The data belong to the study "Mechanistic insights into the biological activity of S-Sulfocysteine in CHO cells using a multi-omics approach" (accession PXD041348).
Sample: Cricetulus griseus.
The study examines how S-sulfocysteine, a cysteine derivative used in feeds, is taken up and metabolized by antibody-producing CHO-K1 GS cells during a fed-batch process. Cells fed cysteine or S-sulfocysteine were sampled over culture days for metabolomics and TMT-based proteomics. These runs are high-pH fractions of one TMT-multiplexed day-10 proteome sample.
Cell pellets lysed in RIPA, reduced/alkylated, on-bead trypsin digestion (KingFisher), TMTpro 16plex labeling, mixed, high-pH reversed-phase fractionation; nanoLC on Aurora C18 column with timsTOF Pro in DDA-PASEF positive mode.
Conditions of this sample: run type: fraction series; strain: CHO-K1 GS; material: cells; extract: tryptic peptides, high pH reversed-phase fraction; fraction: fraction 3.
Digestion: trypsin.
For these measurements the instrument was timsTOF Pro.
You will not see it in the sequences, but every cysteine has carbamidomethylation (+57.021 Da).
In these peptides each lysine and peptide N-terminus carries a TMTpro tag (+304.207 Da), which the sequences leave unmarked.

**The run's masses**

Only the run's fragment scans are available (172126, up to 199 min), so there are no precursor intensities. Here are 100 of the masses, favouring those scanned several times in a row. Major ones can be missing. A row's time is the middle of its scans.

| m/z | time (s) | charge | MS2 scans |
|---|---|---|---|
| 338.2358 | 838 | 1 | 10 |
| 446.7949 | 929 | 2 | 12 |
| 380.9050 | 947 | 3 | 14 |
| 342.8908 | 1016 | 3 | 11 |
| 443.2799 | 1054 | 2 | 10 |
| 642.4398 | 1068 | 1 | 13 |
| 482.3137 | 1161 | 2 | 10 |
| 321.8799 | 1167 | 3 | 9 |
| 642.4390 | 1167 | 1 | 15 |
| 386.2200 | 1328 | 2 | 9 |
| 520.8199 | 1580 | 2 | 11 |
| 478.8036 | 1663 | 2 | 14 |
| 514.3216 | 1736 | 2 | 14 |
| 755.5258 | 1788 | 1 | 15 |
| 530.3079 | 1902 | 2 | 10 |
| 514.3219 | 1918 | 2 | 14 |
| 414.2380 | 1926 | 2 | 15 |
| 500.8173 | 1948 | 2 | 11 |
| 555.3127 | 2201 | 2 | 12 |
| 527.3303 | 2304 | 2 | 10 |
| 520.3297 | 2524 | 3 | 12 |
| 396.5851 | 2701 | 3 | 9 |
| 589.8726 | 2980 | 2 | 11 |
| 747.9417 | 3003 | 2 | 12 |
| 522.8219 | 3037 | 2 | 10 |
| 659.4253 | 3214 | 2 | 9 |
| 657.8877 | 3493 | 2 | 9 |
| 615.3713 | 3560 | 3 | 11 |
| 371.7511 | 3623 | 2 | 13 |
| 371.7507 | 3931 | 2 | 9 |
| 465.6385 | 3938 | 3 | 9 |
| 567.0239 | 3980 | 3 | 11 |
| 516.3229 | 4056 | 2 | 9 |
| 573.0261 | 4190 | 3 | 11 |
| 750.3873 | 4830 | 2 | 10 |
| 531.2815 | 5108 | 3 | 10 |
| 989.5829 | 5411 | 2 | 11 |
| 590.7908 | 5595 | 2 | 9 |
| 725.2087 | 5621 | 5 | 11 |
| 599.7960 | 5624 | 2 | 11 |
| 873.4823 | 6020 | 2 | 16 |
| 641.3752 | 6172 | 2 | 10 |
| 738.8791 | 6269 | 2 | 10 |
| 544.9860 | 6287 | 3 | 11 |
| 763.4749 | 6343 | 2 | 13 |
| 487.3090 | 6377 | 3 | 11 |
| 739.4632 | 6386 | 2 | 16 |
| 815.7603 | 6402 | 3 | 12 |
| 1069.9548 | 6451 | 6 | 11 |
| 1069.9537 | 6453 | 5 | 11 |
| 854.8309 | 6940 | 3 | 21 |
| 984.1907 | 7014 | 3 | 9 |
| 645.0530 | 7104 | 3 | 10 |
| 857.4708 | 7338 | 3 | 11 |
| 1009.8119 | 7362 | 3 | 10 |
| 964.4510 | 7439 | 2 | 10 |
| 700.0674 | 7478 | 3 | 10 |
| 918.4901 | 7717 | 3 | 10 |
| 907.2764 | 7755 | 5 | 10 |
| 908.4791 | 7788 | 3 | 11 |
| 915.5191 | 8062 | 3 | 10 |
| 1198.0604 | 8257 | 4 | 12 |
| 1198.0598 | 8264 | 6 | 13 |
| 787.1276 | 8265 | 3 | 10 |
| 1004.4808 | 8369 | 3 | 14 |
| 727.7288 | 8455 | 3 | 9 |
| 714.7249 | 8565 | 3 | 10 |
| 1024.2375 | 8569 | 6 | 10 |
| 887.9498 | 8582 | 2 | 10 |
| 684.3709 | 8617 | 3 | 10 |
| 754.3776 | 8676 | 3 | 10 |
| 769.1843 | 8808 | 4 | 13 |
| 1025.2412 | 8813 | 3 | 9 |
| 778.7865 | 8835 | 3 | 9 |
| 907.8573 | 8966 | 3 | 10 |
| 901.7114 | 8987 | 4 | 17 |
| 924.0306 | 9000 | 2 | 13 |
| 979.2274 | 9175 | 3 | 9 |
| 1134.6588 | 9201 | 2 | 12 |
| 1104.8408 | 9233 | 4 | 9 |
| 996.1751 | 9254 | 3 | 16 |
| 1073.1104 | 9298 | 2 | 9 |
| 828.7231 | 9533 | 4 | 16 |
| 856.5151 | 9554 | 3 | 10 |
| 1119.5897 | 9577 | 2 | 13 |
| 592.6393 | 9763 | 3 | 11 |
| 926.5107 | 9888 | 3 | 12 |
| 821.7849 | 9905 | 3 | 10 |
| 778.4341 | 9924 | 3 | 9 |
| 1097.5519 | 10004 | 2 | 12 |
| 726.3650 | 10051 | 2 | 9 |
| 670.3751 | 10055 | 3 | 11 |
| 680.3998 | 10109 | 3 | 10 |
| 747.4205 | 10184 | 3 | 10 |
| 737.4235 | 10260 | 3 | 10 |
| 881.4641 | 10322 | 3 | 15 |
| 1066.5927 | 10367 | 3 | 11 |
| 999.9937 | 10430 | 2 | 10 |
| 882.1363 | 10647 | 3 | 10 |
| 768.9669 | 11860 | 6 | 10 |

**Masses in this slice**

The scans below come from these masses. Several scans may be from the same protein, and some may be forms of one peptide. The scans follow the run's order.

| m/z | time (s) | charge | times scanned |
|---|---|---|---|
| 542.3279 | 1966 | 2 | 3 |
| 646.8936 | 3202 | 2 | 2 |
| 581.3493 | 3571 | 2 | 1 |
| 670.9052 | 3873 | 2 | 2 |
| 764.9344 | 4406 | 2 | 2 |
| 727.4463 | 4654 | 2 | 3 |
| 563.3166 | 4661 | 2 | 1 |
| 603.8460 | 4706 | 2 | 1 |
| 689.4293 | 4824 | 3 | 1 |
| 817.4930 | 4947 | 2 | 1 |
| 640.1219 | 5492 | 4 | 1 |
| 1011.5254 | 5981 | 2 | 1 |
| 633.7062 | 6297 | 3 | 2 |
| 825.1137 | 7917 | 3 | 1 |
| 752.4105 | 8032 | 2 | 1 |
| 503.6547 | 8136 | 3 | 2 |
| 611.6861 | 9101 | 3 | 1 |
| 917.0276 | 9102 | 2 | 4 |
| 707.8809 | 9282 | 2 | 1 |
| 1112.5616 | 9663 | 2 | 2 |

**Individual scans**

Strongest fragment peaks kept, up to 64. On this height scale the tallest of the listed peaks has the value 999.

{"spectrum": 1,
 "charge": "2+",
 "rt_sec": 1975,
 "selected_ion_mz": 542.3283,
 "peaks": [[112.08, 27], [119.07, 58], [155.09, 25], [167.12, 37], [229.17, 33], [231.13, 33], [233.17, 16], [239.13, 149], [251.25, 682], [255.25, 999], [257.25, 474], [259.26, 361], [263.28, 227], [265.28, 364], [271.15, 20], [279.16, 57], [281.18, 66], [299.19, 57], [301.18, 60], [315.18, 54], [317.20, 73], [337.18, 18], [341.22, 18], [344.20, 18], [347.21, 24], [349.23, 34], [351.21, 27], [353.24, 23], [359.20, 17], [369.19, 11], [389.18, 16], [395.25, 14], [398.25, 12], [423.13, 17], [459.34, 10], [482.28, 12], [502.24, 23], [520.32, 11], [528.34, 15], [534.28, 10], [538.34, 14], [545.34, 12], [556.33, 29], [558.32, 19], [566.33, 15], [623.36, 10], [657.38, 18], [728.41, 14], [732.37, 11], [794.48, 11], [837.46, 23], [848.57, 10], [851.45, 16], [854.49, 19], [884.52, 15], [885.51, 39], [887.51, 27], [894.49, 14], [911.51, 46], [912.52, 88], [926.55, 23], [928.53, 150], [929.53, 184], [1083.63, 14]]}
Peaks accounted for: none made
Top candidate: unidentified

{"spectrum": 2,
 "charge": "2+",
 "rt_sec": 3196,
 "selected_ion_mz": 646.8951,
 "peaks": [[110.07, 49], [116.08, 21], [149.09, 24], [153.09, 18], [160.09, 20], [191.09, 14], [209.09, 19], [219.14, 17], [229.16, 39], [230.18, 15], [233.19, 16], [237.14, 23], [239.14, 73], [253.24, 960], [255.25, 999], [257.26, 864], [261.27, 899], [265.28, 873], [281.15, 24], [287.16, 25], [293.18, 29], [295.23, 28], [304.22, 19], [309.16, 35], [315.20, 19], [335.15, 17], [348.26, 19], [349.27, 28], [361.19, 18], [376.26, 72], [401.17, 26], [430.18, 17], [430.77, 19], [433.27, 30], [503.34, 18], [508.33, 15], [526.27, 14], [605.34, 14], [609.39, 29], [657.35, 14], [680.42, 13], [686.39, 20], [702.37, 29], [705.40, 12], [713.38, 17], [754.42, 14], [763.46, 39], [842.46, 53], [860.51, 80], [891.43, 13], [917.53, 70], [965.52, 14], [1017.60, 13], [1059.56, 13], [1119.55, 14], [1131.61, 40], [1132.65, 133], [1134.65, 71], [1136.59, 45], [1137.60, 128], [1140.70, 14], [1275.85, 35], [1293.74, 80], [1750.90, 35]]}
Peaks accounted for: 508.33 y2 | 609.39 y3 | 763.46 y5 | 860.51 y6 | 433.27 b2 | 842.46 b7
Top candidate: GAPGPTGK
How sure: 0.90

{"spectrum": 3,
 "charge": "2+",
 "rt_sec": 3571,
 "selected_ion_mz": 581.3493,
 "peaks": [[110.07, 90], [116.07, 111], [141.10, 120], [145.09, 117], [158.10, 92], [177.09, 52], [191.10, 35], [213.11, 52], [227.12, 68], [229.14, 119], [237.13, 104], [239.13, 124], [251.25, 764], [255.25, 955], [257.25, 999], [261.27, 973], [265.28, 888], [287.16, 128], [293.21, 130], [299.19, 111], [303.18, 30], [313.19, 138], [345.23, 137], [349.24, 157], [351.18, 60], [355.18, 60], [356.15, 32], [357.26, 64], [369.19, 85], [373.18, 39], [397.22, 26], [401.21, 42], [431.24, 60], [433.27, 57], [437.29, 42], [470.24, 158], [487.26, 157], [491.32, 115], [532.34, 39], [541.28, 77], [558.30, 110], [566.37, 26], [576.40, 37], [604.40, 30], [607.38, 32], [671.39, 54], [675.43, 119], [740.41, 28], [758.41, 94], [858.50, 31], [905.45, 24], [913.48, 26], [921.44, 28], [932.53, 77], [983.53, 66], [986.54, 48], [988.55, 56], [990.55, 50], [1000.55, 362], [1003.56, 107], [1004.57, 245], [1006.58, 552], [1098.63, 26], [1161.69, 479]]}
Peaks accounted for: 303.18 y2 | 487.26 y4 | 558.30 y5 | 671.39 y6 | 758.41 y7 | 491.32 b2 | 604.40 b3 | 675.43 b4 | 373.18 y3-NH3 | 470.24 y4-NH3 | 541.28 y5-NH3 | 740.41 y7-H2O | 576.40 a3 | 1161.69 precursor
Top candidate: VSIAPSQR
How sure: 0.90

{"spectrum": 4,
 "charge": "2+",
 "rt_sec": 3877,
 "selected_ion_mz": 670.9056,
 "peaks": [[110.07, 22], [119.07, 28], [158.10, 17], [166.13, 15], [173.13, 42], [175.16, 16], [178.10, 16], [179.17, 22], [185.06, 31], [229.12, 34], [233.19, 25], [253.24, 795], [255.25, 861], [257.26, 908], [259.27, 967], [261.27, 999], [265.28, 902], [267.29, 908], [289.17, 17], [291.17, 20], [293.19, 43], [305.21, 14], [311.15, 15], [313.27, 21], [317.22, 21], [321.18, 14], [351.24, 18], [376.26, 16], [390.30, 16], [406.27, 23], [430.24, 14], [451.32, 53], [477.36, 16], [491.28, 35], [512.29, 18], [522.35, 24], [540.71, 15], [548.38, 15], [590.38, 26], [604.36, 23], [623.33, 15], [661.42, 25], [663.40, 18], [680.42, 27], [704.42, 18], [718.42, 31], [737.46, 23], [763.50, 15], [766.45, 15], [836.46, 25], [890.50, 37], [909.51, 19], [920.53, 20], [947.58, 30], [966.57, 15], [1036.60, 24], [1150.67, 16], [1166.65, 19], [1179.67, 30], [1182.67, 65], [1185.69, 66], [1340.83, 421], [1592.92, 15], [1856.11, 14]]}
Peaks accounted for: 451.32 y1 | 737.46 y4 | 376.26 b1 | 491.28 b2 | 604.36 b3 | 718.42 b4 | 890.50 b6
Top candidate: ADINATK
How sure: 0.75
Other contenders: AEVASQK, probability 0.15
Different peptides fit this precursor.

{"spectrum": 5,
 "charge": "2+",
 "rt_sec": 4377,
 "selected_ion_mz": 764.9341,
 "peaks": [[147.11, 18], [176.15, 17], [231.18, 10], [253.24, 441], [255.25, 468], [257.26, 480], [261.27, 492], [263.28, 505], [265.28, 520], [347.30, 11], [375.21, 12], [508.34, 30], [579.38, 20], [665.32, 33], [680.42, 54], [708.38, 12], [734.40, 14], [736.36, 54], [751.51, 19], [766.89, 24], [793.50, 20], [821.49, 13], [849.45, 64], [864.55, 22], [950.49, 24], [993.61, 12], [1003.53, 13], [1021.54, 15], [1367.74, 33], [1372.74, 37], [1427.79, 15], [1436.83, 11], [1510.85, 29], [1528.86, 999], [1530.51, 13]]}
Peaks accounted for: 508.34 y2 | 579.38 y3 | 680.42 y4 | 793.50 y5 | 864.55 y6 | 665.32 b3 | 736.36 b4 | 849.45 b5 | 950.49 b6 | 1021.54 b7 | 1003.53 b7-H2O | 1528.86 precursor
Top candidate: ACEAITAGK
How sure: 0.90

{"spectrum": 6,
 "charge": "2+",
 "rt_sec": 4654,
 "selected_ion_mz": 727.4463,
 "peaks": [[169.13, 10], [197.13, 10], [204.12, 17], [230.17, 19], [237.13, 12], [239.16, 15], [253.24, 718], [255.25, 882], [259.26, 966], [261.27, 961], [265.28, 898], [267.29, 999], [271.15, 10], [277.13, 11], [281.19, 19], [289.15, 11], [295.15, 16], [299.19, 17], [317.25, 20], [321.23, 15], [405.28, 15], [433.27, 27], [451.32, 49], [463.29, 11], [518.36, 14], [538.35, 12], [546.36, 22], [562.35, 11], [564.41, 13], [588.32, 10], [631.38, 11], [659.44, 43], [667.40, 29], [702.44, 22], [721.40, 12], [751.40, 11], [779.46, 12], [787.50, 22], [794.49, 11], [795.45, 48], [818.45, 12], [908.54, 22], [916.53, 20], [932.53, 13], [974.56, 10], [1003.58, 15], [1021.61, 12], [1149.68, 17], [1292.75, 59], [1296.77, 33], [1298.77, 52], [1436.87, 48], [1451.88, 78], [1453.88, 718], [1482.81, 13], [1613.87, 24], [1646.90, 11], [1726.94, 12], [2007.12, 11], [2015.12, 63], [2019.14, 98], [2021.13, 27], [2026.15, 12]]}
Peaks accounted for: 451.32 y1 | 538.35 y2 | 667.40 y3 | 795.45 y4 | 908.54 y5 | 1021.61 y6 | 433.27 b1 | 546.36 b2 | 659.44 b3 | 787.50 b4 | 916.53 b5 | 1003.58 b6 | 405.28 a1 | 518.36 a2 | 1453.88 precursor
Top candidate: QLIQESK
How sure: 0.90

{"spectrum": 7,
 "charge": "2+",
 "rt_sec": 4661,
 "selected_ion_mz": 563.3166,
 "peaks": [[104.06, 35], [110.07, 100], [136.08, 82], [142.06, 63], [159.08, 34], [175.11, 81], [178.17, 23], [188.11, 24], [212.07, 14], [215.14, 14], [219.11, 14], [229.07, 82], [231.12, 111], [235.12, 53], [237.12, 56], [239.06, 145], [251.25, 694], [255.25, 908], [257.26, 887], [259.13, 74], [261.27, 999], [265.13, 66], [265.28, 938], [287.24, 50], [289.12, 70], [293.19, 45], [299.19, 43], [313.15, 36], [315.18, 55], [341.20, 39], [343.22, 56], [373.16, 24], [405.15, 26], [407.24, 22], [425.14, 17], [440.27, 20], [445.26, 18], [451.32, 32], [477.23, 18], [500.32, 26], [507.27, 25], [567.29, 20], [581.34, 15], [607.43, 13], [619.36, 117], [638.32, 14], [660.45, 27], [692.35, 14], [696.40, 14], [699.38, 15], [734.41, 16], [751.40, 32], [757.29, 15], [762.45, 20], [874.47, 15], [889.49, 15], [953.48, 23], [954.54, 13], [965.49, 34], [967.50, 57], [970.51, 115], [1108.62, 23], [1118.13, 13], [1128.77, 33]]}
Peaks accounted for: none made
Top candidate: no peptide assigned

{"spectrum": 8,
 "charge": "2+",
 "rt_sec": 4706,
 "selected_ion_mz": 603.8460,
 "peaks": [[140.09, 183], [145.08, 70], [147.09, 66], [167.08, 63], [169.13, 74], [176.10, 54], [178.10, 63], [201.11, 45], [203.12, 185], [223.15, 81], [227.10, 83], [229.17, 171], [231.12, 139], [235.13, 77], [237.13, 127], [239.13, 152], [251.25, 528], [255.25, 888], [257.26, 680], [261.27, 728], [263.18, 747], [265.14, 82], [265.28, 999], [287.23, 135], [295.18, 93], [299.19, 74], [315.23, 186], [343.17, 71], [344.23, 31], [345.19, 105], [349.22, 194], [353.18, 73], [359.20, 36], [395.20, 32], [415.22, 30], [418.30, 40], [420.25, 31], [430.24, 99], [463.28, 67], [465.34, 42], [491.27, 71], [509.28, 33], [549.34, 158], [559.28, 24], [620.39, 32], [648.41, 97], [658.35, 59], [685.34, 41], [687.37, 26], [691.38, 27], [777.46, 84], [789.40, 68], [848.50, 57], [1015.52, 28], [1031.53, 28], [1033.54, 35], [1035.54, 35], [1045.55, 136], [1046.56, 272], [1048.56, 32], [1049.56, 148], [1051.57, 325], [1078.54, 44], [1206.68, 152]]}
Peaks accounted for: 359.20 y3 | 430.24 y4 | 658.35 y6 | 789.40 y7 | 395.20 y7++ | 418.30 b1 | 549.34 b2 | 648.41 b3 | 777.46 b4 | 848.50 b5
Top candidate: LMVEASPR
How sure: 0.50

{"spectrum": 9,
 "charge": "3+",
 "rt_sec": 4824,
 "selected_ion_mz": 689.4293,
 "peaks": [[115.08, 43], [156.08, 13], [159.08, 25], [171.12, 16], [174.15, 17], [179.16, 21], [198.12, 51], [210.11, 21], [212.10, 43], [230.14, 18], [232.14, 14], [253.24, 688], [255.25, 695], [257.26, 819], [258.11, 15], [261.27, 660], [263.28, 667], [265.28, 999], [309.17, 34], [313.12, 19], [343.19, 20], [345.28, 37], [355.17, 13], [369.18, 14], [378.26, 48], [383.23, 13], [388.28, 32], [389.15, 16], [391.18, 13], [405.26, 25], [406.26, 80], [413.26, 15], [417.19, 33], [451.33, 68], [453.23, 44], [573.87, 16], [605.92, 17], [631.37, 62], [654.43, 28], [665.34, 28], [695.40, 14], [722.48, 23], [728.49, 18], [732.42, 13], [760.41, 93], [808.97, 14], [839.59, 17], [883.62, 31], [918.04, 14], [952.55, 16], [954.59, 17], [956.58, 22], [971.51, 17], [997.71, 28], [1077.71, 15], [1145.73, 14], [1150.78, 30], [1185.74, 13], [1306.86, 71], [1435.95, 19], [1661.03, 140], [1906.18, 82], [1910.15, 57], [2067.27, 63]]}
Peaks accounted for: 451.33 y1 | 883.62 y2 | 1306.86 y7 | 1661.03 y10 | 406.26 b1 | 631.37 b3 | 760.41 b4 | 971.51 b7 | 378.26 a1 | 732.42 a4
Top candidate: TPQEPGGVLKK
How sure: 0.90

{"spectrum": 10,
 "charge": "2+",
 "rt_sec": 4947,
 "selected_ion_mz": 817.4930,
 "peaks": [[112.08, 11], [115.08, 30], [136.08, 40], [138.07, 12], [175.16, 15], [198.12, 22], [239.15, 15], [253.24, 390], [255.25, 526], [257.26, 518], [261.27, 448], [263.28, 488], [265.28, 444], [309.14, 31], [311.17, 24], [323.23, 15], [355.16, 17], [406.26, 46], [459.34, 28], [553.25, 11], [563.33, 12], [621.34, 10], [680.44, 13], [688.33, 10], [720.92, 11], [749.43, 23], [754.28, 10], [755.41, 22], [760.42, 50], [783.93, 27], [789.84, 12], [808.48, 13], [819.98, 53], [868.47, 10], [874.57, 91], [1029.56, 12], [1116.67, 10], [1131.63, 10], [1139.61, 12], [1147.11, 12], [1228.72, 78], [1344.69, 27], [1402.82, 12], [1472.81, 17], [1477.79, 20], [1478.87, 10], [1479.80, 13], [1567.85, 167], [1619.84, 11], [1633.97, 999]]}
Against scan 9, this peptide measures about 432.29 Da lighter. Shared peaks include scan 9's b1 and b4. Shifted by that mass: scan 9's y7 to 874.57 (y6 here), y10 to 1228.72 (y9 here).
Peaks accounted for: 874.57 y6 | 1228.72 y9 | 406.26 b1 | 760.42 b4 | 808.48 precursor-H2O++ | 1633.97 precursor
Top candidate: TPQEPGGVLK
How sure: 0.60

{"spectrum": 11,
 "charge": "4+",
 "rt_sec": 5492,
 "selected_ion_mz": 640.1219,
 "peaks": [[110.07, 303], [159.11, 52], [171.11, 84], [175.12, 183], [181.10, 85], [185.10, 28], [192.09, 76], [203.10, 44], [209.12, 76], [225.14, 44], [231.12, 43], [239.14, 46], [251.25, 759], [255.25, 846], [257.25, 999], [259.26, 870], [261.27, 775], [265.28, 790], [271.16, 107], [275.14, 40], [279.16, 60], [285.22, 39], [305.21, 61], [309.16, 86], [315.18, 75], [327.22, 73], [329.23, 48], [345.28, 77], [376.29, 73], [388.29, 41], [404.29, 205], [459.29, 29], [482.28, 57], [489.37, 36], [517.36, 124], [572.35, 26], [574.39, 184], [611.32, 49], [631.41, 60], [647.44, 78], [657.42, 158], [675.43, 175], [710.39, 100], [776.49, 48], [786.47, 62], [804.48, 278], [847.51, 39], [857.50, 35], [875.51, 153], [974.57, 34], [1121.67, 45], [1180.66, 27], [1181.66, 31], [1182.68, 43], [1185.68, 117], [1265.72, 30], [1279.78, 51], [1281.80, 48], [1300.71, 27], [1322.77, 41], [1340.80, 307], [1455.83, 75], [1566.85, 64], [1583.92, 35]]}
Peaks accounted for: 175.12 y1 | 482.28 y4 | 611.32 y5 | 710.39 y6 | 1340.80 y9 | 1455.83 y10 | 404.29 b1 | 517.36 b2 | 574.39 b3 | 675.43 b4 | 804.48 b5 | 875.51 b6 | 974.57 b7 | 1322.77 y9-H2O | 1566.85 y11-NH3 | 657.42 b4-H2O | 786.47 b5-H2O | 857.50 b6-H2O | 376.29 a1 | 489.37 a2 | 647.44 a4 | 631.41 PTK internal | 110.07 imm(H) | 305.21 tag ion
Top candidate: VLGTEAVQDPTKVEAHVR
How sure: 0.99

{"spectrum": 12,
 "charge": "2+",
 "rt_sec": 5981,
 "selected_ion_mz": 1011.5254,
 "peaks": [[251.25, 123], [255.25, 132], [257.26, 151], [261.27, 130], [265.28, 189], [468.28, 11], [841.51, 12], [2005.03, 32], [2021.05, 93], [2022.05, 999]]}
Peaks accounted for: 841.51 y4 | 468.28 b1 | 2022.05 precursor
Top candidate: YYTGNYDQYVK
How sure: 0.60

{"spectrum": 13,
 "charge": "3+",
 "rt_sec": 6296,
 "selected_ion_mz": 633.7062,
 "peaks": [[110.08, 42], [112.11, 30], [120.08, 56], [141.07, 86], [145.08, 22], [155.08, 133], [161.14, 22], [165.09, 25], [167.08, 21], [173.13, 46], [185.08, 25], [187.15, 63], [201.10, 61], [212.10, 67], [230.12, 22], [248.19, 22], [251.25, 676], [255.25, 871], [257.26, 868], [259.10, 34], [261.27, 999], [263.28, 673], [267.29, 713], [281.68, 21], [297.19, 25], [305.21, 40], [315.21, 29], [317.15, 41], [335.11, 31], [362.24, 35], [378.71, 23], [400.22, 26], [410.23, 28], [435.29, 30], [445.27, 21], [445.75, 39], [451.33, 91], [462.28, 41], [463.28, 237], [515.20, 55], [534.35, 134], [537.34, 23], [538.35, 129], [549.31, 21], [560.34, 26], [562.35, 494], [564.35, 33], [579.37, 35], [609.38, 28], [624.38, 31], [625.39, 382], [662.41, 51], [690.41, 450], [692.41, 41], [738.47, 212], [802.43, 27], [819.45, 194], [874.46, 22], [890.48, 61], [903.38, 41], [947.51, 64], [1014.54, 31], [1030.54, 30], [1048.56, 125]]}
Peaks accounted for: 451.33 y1 | 538.35 y2 | 625.39 y3 | 738.47 y4 | 362.24 b1 | 463.28 b2 | 562.35 b3 | 690.41 b4 | 819.45 b5 | 890.48 b6 | 947.51 b7 | 1048.56 b8 | 445.27 b2-H2O | 802.43 b5-NH3 | 1030.54 b8-H2O | 435.29 a2 | 534.35 a3 | 662.41 a4 | 305.21 tag ion
Top candidate: GTVQEAGTLLSSK
How sure: 0.99

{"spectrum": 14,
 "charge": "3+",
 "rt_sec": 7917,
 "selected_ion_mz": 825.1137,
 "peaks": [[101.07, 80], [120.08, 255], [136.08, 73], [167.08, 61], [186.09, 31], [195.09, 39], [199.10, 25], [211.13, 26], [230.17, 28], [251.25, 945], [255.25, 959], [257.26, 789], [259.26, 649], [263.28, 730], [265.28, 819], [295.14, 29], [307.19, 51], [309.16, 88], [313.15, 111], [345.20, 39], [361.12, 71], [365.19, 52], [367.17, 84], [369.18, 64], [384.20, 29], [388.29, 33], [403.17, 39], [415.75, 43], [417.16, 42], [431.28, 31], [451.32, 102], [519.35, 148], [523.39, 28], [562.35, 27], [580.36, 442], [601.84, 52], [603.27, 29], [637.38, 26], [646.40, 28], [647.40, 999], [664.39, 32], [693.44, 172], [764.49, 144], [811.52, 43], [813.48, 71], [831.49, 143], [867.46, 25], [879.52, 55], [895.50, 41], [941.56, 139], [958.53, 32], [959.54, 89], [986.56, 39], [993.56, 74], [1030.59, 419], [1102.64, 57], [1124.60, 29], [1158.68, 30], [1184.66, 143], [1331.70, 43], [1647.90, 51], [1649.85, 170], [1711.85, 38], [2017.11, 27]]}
Peaks accounted for: 451.32 y1 | 580.36 y2 | 693.44 y3 | 764.49 y4 | 879.52 y5 | 993.56 y6 | 1124.60 y7 | 519.35 b2 | 647.40 b3 | 831.49 b5 | 959.54 b6 | 1030.59 b7 | 562.35 y2-H2O | 1711.85 y13-H2O | 813.48 b5-H2O | 1184.66 b9-H2O | 1331.70 b10-H2O | 295.14 QPS-H2O internal | 313.15 QPS internal | 361.12 MND internal | 101.07 imm(Q) | 120.08 imm(F)
Top candidate: TIQPSQAATFMNDAIEK
How sure: 0.99

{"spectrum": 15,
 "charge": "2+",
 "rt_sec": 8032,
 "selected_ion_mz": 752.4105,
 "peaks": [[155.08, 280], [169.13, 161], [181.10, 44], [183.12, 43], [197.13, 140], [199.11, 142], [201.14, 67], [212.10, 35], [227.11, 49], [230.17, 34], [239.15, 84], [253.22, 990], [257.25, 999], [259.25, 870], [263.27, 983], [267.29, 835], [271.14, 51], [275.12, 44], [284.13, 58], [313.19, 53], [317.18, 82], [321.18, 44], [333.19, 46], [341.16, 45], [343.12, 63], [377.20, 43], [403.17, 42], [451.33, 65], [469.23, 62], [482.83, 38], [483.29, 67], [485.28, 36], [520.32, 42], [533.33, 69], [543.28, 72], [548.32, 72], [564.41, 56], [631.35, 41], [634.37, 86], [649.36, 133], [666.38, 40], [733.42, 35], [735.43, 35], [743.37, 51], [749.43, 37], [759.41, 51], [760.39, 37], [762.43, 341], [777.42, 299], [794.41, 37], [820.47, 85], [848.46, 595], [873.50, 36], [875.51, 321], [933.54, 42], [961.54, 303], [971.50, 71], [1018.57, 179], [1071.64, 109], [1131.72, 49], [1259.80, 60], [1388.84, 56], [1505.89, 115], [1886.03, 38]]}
Peaks accounted for: 543.28 y5 | 548.32 b2 | 649.36 b3 | 777.42 b4 | 848.46 b5 | 961.54 b6 | 1018.57 b7 | 469.23 y4-NH3 | 631.35 b3-H2O | 759.41 b4-H2O | 520.32 a2 | 749.43 a4 | 933.54 a6
Top candidate: GWTQALGPEQL
How sure: 0.99

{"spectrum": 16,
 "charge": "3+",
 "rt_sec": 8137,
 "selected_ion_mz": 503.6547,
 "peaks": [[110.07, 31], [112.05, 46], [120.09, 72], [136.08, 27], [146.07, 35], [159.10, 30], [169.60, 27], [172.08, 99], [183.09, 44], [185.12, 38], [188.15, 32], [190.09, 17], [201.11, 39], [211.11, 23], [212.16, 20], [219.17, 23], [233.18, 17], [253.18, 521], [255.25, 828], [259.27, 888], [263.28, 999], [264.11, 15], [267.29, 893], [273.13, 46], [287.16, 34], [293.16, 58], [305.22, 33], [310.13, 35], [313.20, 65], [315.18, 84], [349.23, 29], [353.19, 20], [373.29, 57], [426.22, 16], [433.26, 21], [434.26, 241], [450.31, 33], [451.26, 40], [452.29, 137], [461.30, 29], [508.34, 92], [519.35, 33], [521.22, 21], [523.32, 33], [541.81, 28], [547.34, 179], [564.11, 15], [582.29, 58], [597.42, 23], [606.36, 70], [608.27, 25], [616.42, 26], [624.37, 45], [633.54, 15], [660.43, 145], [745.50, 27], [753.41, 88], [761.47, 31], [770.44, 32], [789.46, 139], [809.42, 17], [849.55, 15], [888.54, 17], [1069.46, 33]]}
Peaks accounted for: 508.34 y2 | 849.55 y5 | 434.26 b1 | 547.34 b2 | 660.43 b3 | 789.46 b4 | 888.54 b5 | 519.35 a2 | 305.22 tag ion
Top candidate: ELLEVIGK
How sure: 0.90

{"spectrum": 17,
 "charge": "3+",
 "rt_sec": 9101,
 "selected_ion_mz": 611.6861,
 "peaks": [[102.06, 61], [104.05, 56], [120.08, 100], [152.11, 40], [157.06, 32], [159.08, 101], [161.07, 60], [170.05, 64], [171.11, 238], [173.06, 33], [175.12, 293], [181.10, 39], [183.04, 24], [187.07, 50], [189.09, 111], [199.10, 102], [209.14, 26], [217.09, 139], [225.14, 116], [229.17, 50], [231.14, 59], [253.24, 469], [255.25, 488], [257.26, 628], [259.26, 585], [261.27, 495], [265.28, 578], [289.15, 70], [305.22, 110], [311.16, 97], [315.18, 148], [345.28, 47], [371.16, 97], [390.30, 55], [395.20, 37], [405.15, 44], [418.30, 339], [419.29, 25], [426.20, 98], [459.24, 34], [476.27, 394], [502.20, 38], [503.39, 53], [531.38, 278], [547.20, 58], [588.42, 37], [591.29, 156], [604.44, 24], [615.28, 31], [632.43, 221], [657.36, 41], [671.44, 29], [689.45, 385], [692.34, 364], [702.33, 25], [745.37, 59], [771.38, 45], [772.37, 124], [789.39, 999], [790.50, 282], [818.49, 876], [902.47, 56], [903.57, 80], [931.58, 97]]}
Peaks accounted for: 175.12 y1 | 476.27 y4 | 591.29 y5 | 692.34 y6 | 789.39 y7 | 395.20 y7++ | 902.47 y8 | 418.30 b1 | 531.38 b2 | 632.43 b3 | 689.45 b4 | 818.49 b5 | 931.58 b6 | 459.24 y4-NH3 | 771.38 y7-H2O | 772.37 y7-NH3 | 671.44 b4-H2O | 390.30 a1 | 503.39 a2 | 604.44 a3 | 790.50 a5 | 173.06 DG internal | 187.07 GE internal | 371.16 PTDG internal | 405.15 TDGM internal | 502.20 PTDGM internal | 615.28 PTDGMI internal | 102.06 imm(E) | 104.05 imm(M) | 305.22 tag ion
Top candidate: LLTGELLPTDGMIR
How sure: 0.99

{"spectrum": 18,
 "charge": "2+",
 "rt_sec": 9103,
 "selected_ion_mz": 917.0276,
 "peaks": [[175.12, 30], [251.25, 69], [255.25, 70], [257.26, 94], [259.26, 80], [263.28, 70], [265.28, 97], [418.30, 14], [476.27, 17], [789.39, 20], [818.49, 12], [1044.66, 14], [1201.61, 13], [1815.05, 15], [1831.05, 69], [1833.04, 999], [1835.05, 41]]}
Same neutral mass as scan 17, at another charge and at about the same time. The peaks in common include scan 17's b1, b5, y1, y4 and y7.
Peaks accounted for: 175.12 y1 | 476.27 y4 | 789.39 y7 | 1201.61 y11 | 418.30 b1 | 818.49 b5 | 1044.66 b7 | 1833.04 precursor
Top candidate: LLTGELLPTDGMIR
How sure: 0.90

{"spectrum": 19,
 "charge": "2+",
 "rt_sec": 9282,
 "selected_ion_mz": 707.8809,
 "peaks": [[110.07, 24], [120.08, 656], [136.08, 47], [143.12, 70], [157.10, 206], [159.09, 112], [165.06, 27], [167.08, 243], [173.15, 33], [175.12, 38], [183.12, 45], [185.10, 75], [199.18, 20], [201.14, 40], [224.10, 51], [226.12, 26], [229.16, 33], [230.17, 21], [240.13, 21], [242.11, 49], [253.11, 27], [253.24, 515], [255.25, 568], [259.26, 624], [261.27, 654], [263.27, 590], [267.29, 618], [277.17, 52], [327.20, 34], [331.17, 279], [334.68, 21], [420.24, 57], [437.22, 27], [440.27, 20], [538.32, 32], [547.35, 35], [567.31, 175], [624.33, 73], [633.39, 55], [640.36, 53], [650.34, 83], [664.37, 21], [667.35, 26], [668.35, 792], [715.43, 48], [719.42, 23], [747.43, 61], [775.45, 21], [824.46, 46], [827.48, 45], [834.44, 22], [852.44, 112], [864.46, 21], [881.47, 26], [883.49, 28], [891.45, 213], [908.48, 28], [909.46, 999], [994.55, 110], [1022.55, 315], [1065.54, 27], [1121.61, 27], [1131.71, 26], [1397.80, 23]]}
Peaks accounted for: 420.24 b1 | 567.31 b2 | 668.35 b3 | 852.44 b5 | 909.46 b6 | 1022.55 b7 | 1121.61 b8 | 834.44 b5-H2O | 891.45 b6-H2O | 640.36 a3 | 881.47 a6 | 994.55 a7 | 327.20 GIVG internal | 120.08 imm(F)
Top candidate: DFTPSGIVGAF
How sure: 0.99

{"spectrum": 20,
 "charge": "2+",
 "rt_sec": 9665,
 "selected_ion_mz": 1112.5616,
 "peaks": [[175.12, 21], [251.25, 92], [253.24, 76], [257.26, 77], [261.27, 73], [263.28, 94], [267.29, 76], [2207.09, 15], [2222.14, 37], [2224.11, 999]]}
Peaks accounted for: 175.12 y1 | 2224.11 precursor
Top candidate: NCLGDVCILNATDWLR
How sure: 0.60

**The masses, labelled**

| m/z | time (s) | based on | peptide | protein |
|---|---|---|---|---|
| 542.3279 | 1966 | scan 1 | unlabelled | - |
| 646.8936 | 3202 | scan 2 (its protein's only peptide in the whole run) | GAPGPTGK | Col5a3 (rests on one peptide) |
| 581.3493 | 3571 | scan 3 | VSIAPSQR | Prpf3 |
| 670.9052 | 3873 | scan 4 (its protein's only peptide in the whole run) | ADINATK (uncertain) | Cdr2l, if the peptide is right (rests on one peptide) |
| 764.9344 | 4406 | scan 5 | ACEAITAGK | Gnl1 |
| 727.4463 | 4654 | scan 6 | QLIQESK | Protein Red (G3I591) |
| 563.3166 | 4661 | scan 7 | unlabelled | - |
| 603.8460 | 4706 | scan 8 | LMVEASPR (uncertain) | Ppp2r2a, if the peptide is right |
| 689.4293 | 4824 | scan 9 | TPQEPGGVLKK | Gnl1 |
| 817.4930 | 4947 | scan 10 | TPQEPGGVLK (uncertain) | Gnl1, if the peptide is right |
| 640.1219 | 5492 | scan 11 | VLGTEAVQDPTKVEAHVR | Prpf3 |
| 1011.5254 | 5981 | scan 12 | YYTGNYDQYVK (uncertain) | ATP-binding cassette sub-family F member 2 (A0A8C2LNA2), if the peptide is right |
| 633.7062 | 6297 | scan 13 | GTVQEAGTLLSSK | Ankmy2 |
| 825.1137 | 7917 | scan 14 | TIQPSQAATFMNDAIEK | Prpf3 |
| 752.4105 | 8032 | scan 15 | GWTQALGPEQL | Gnl1 |
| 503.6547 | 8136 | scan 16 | ELLEVIGK | Ankmy2 |
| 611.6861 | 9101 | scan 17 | LLTGELLPTDGMIR | ATP-binding cassette sub-family F member 2 (A0A8C2LNA2) |
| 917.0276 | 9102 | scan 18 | LLTGELLPTDGMIR | ATP-binding cassette sub-family F member 2 (A0A8C2LNA2) |
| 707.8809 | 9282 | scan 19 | DFTPSGIVGAF | Atp5mf |
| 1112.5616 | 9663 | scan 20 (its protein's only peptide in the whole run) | NCLGDVCILNATDWLR (uncertain) | Rwdd2b, if the peptide is right (rests on one peptide) |

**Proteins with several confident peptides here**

- Scans 3, 11 and 14: 3 peptides of U4/U6 small nuclear ribonucleoprotein Prp3 (Prpf3, G3H2W0). These scans cover residues 186-202, 315-322 and 484-501 of its 683 residues.
- Scans 5, 9 and 15: 3 peptides of Guanine nucleotide-binding protein-like 1 (Gnl1, A0A8C2LI75). These scans cover residues 263-273, 280-290 and 293-301 of its 608 residues. Scan 10 may belong here too.
- Scans 13 and 16: 2 peptides of Ankyrin repeat and MYND domain-containing protein 2 (Ankmy2, G3HXA1). These scans cover residues 15-35 of its 440 residues.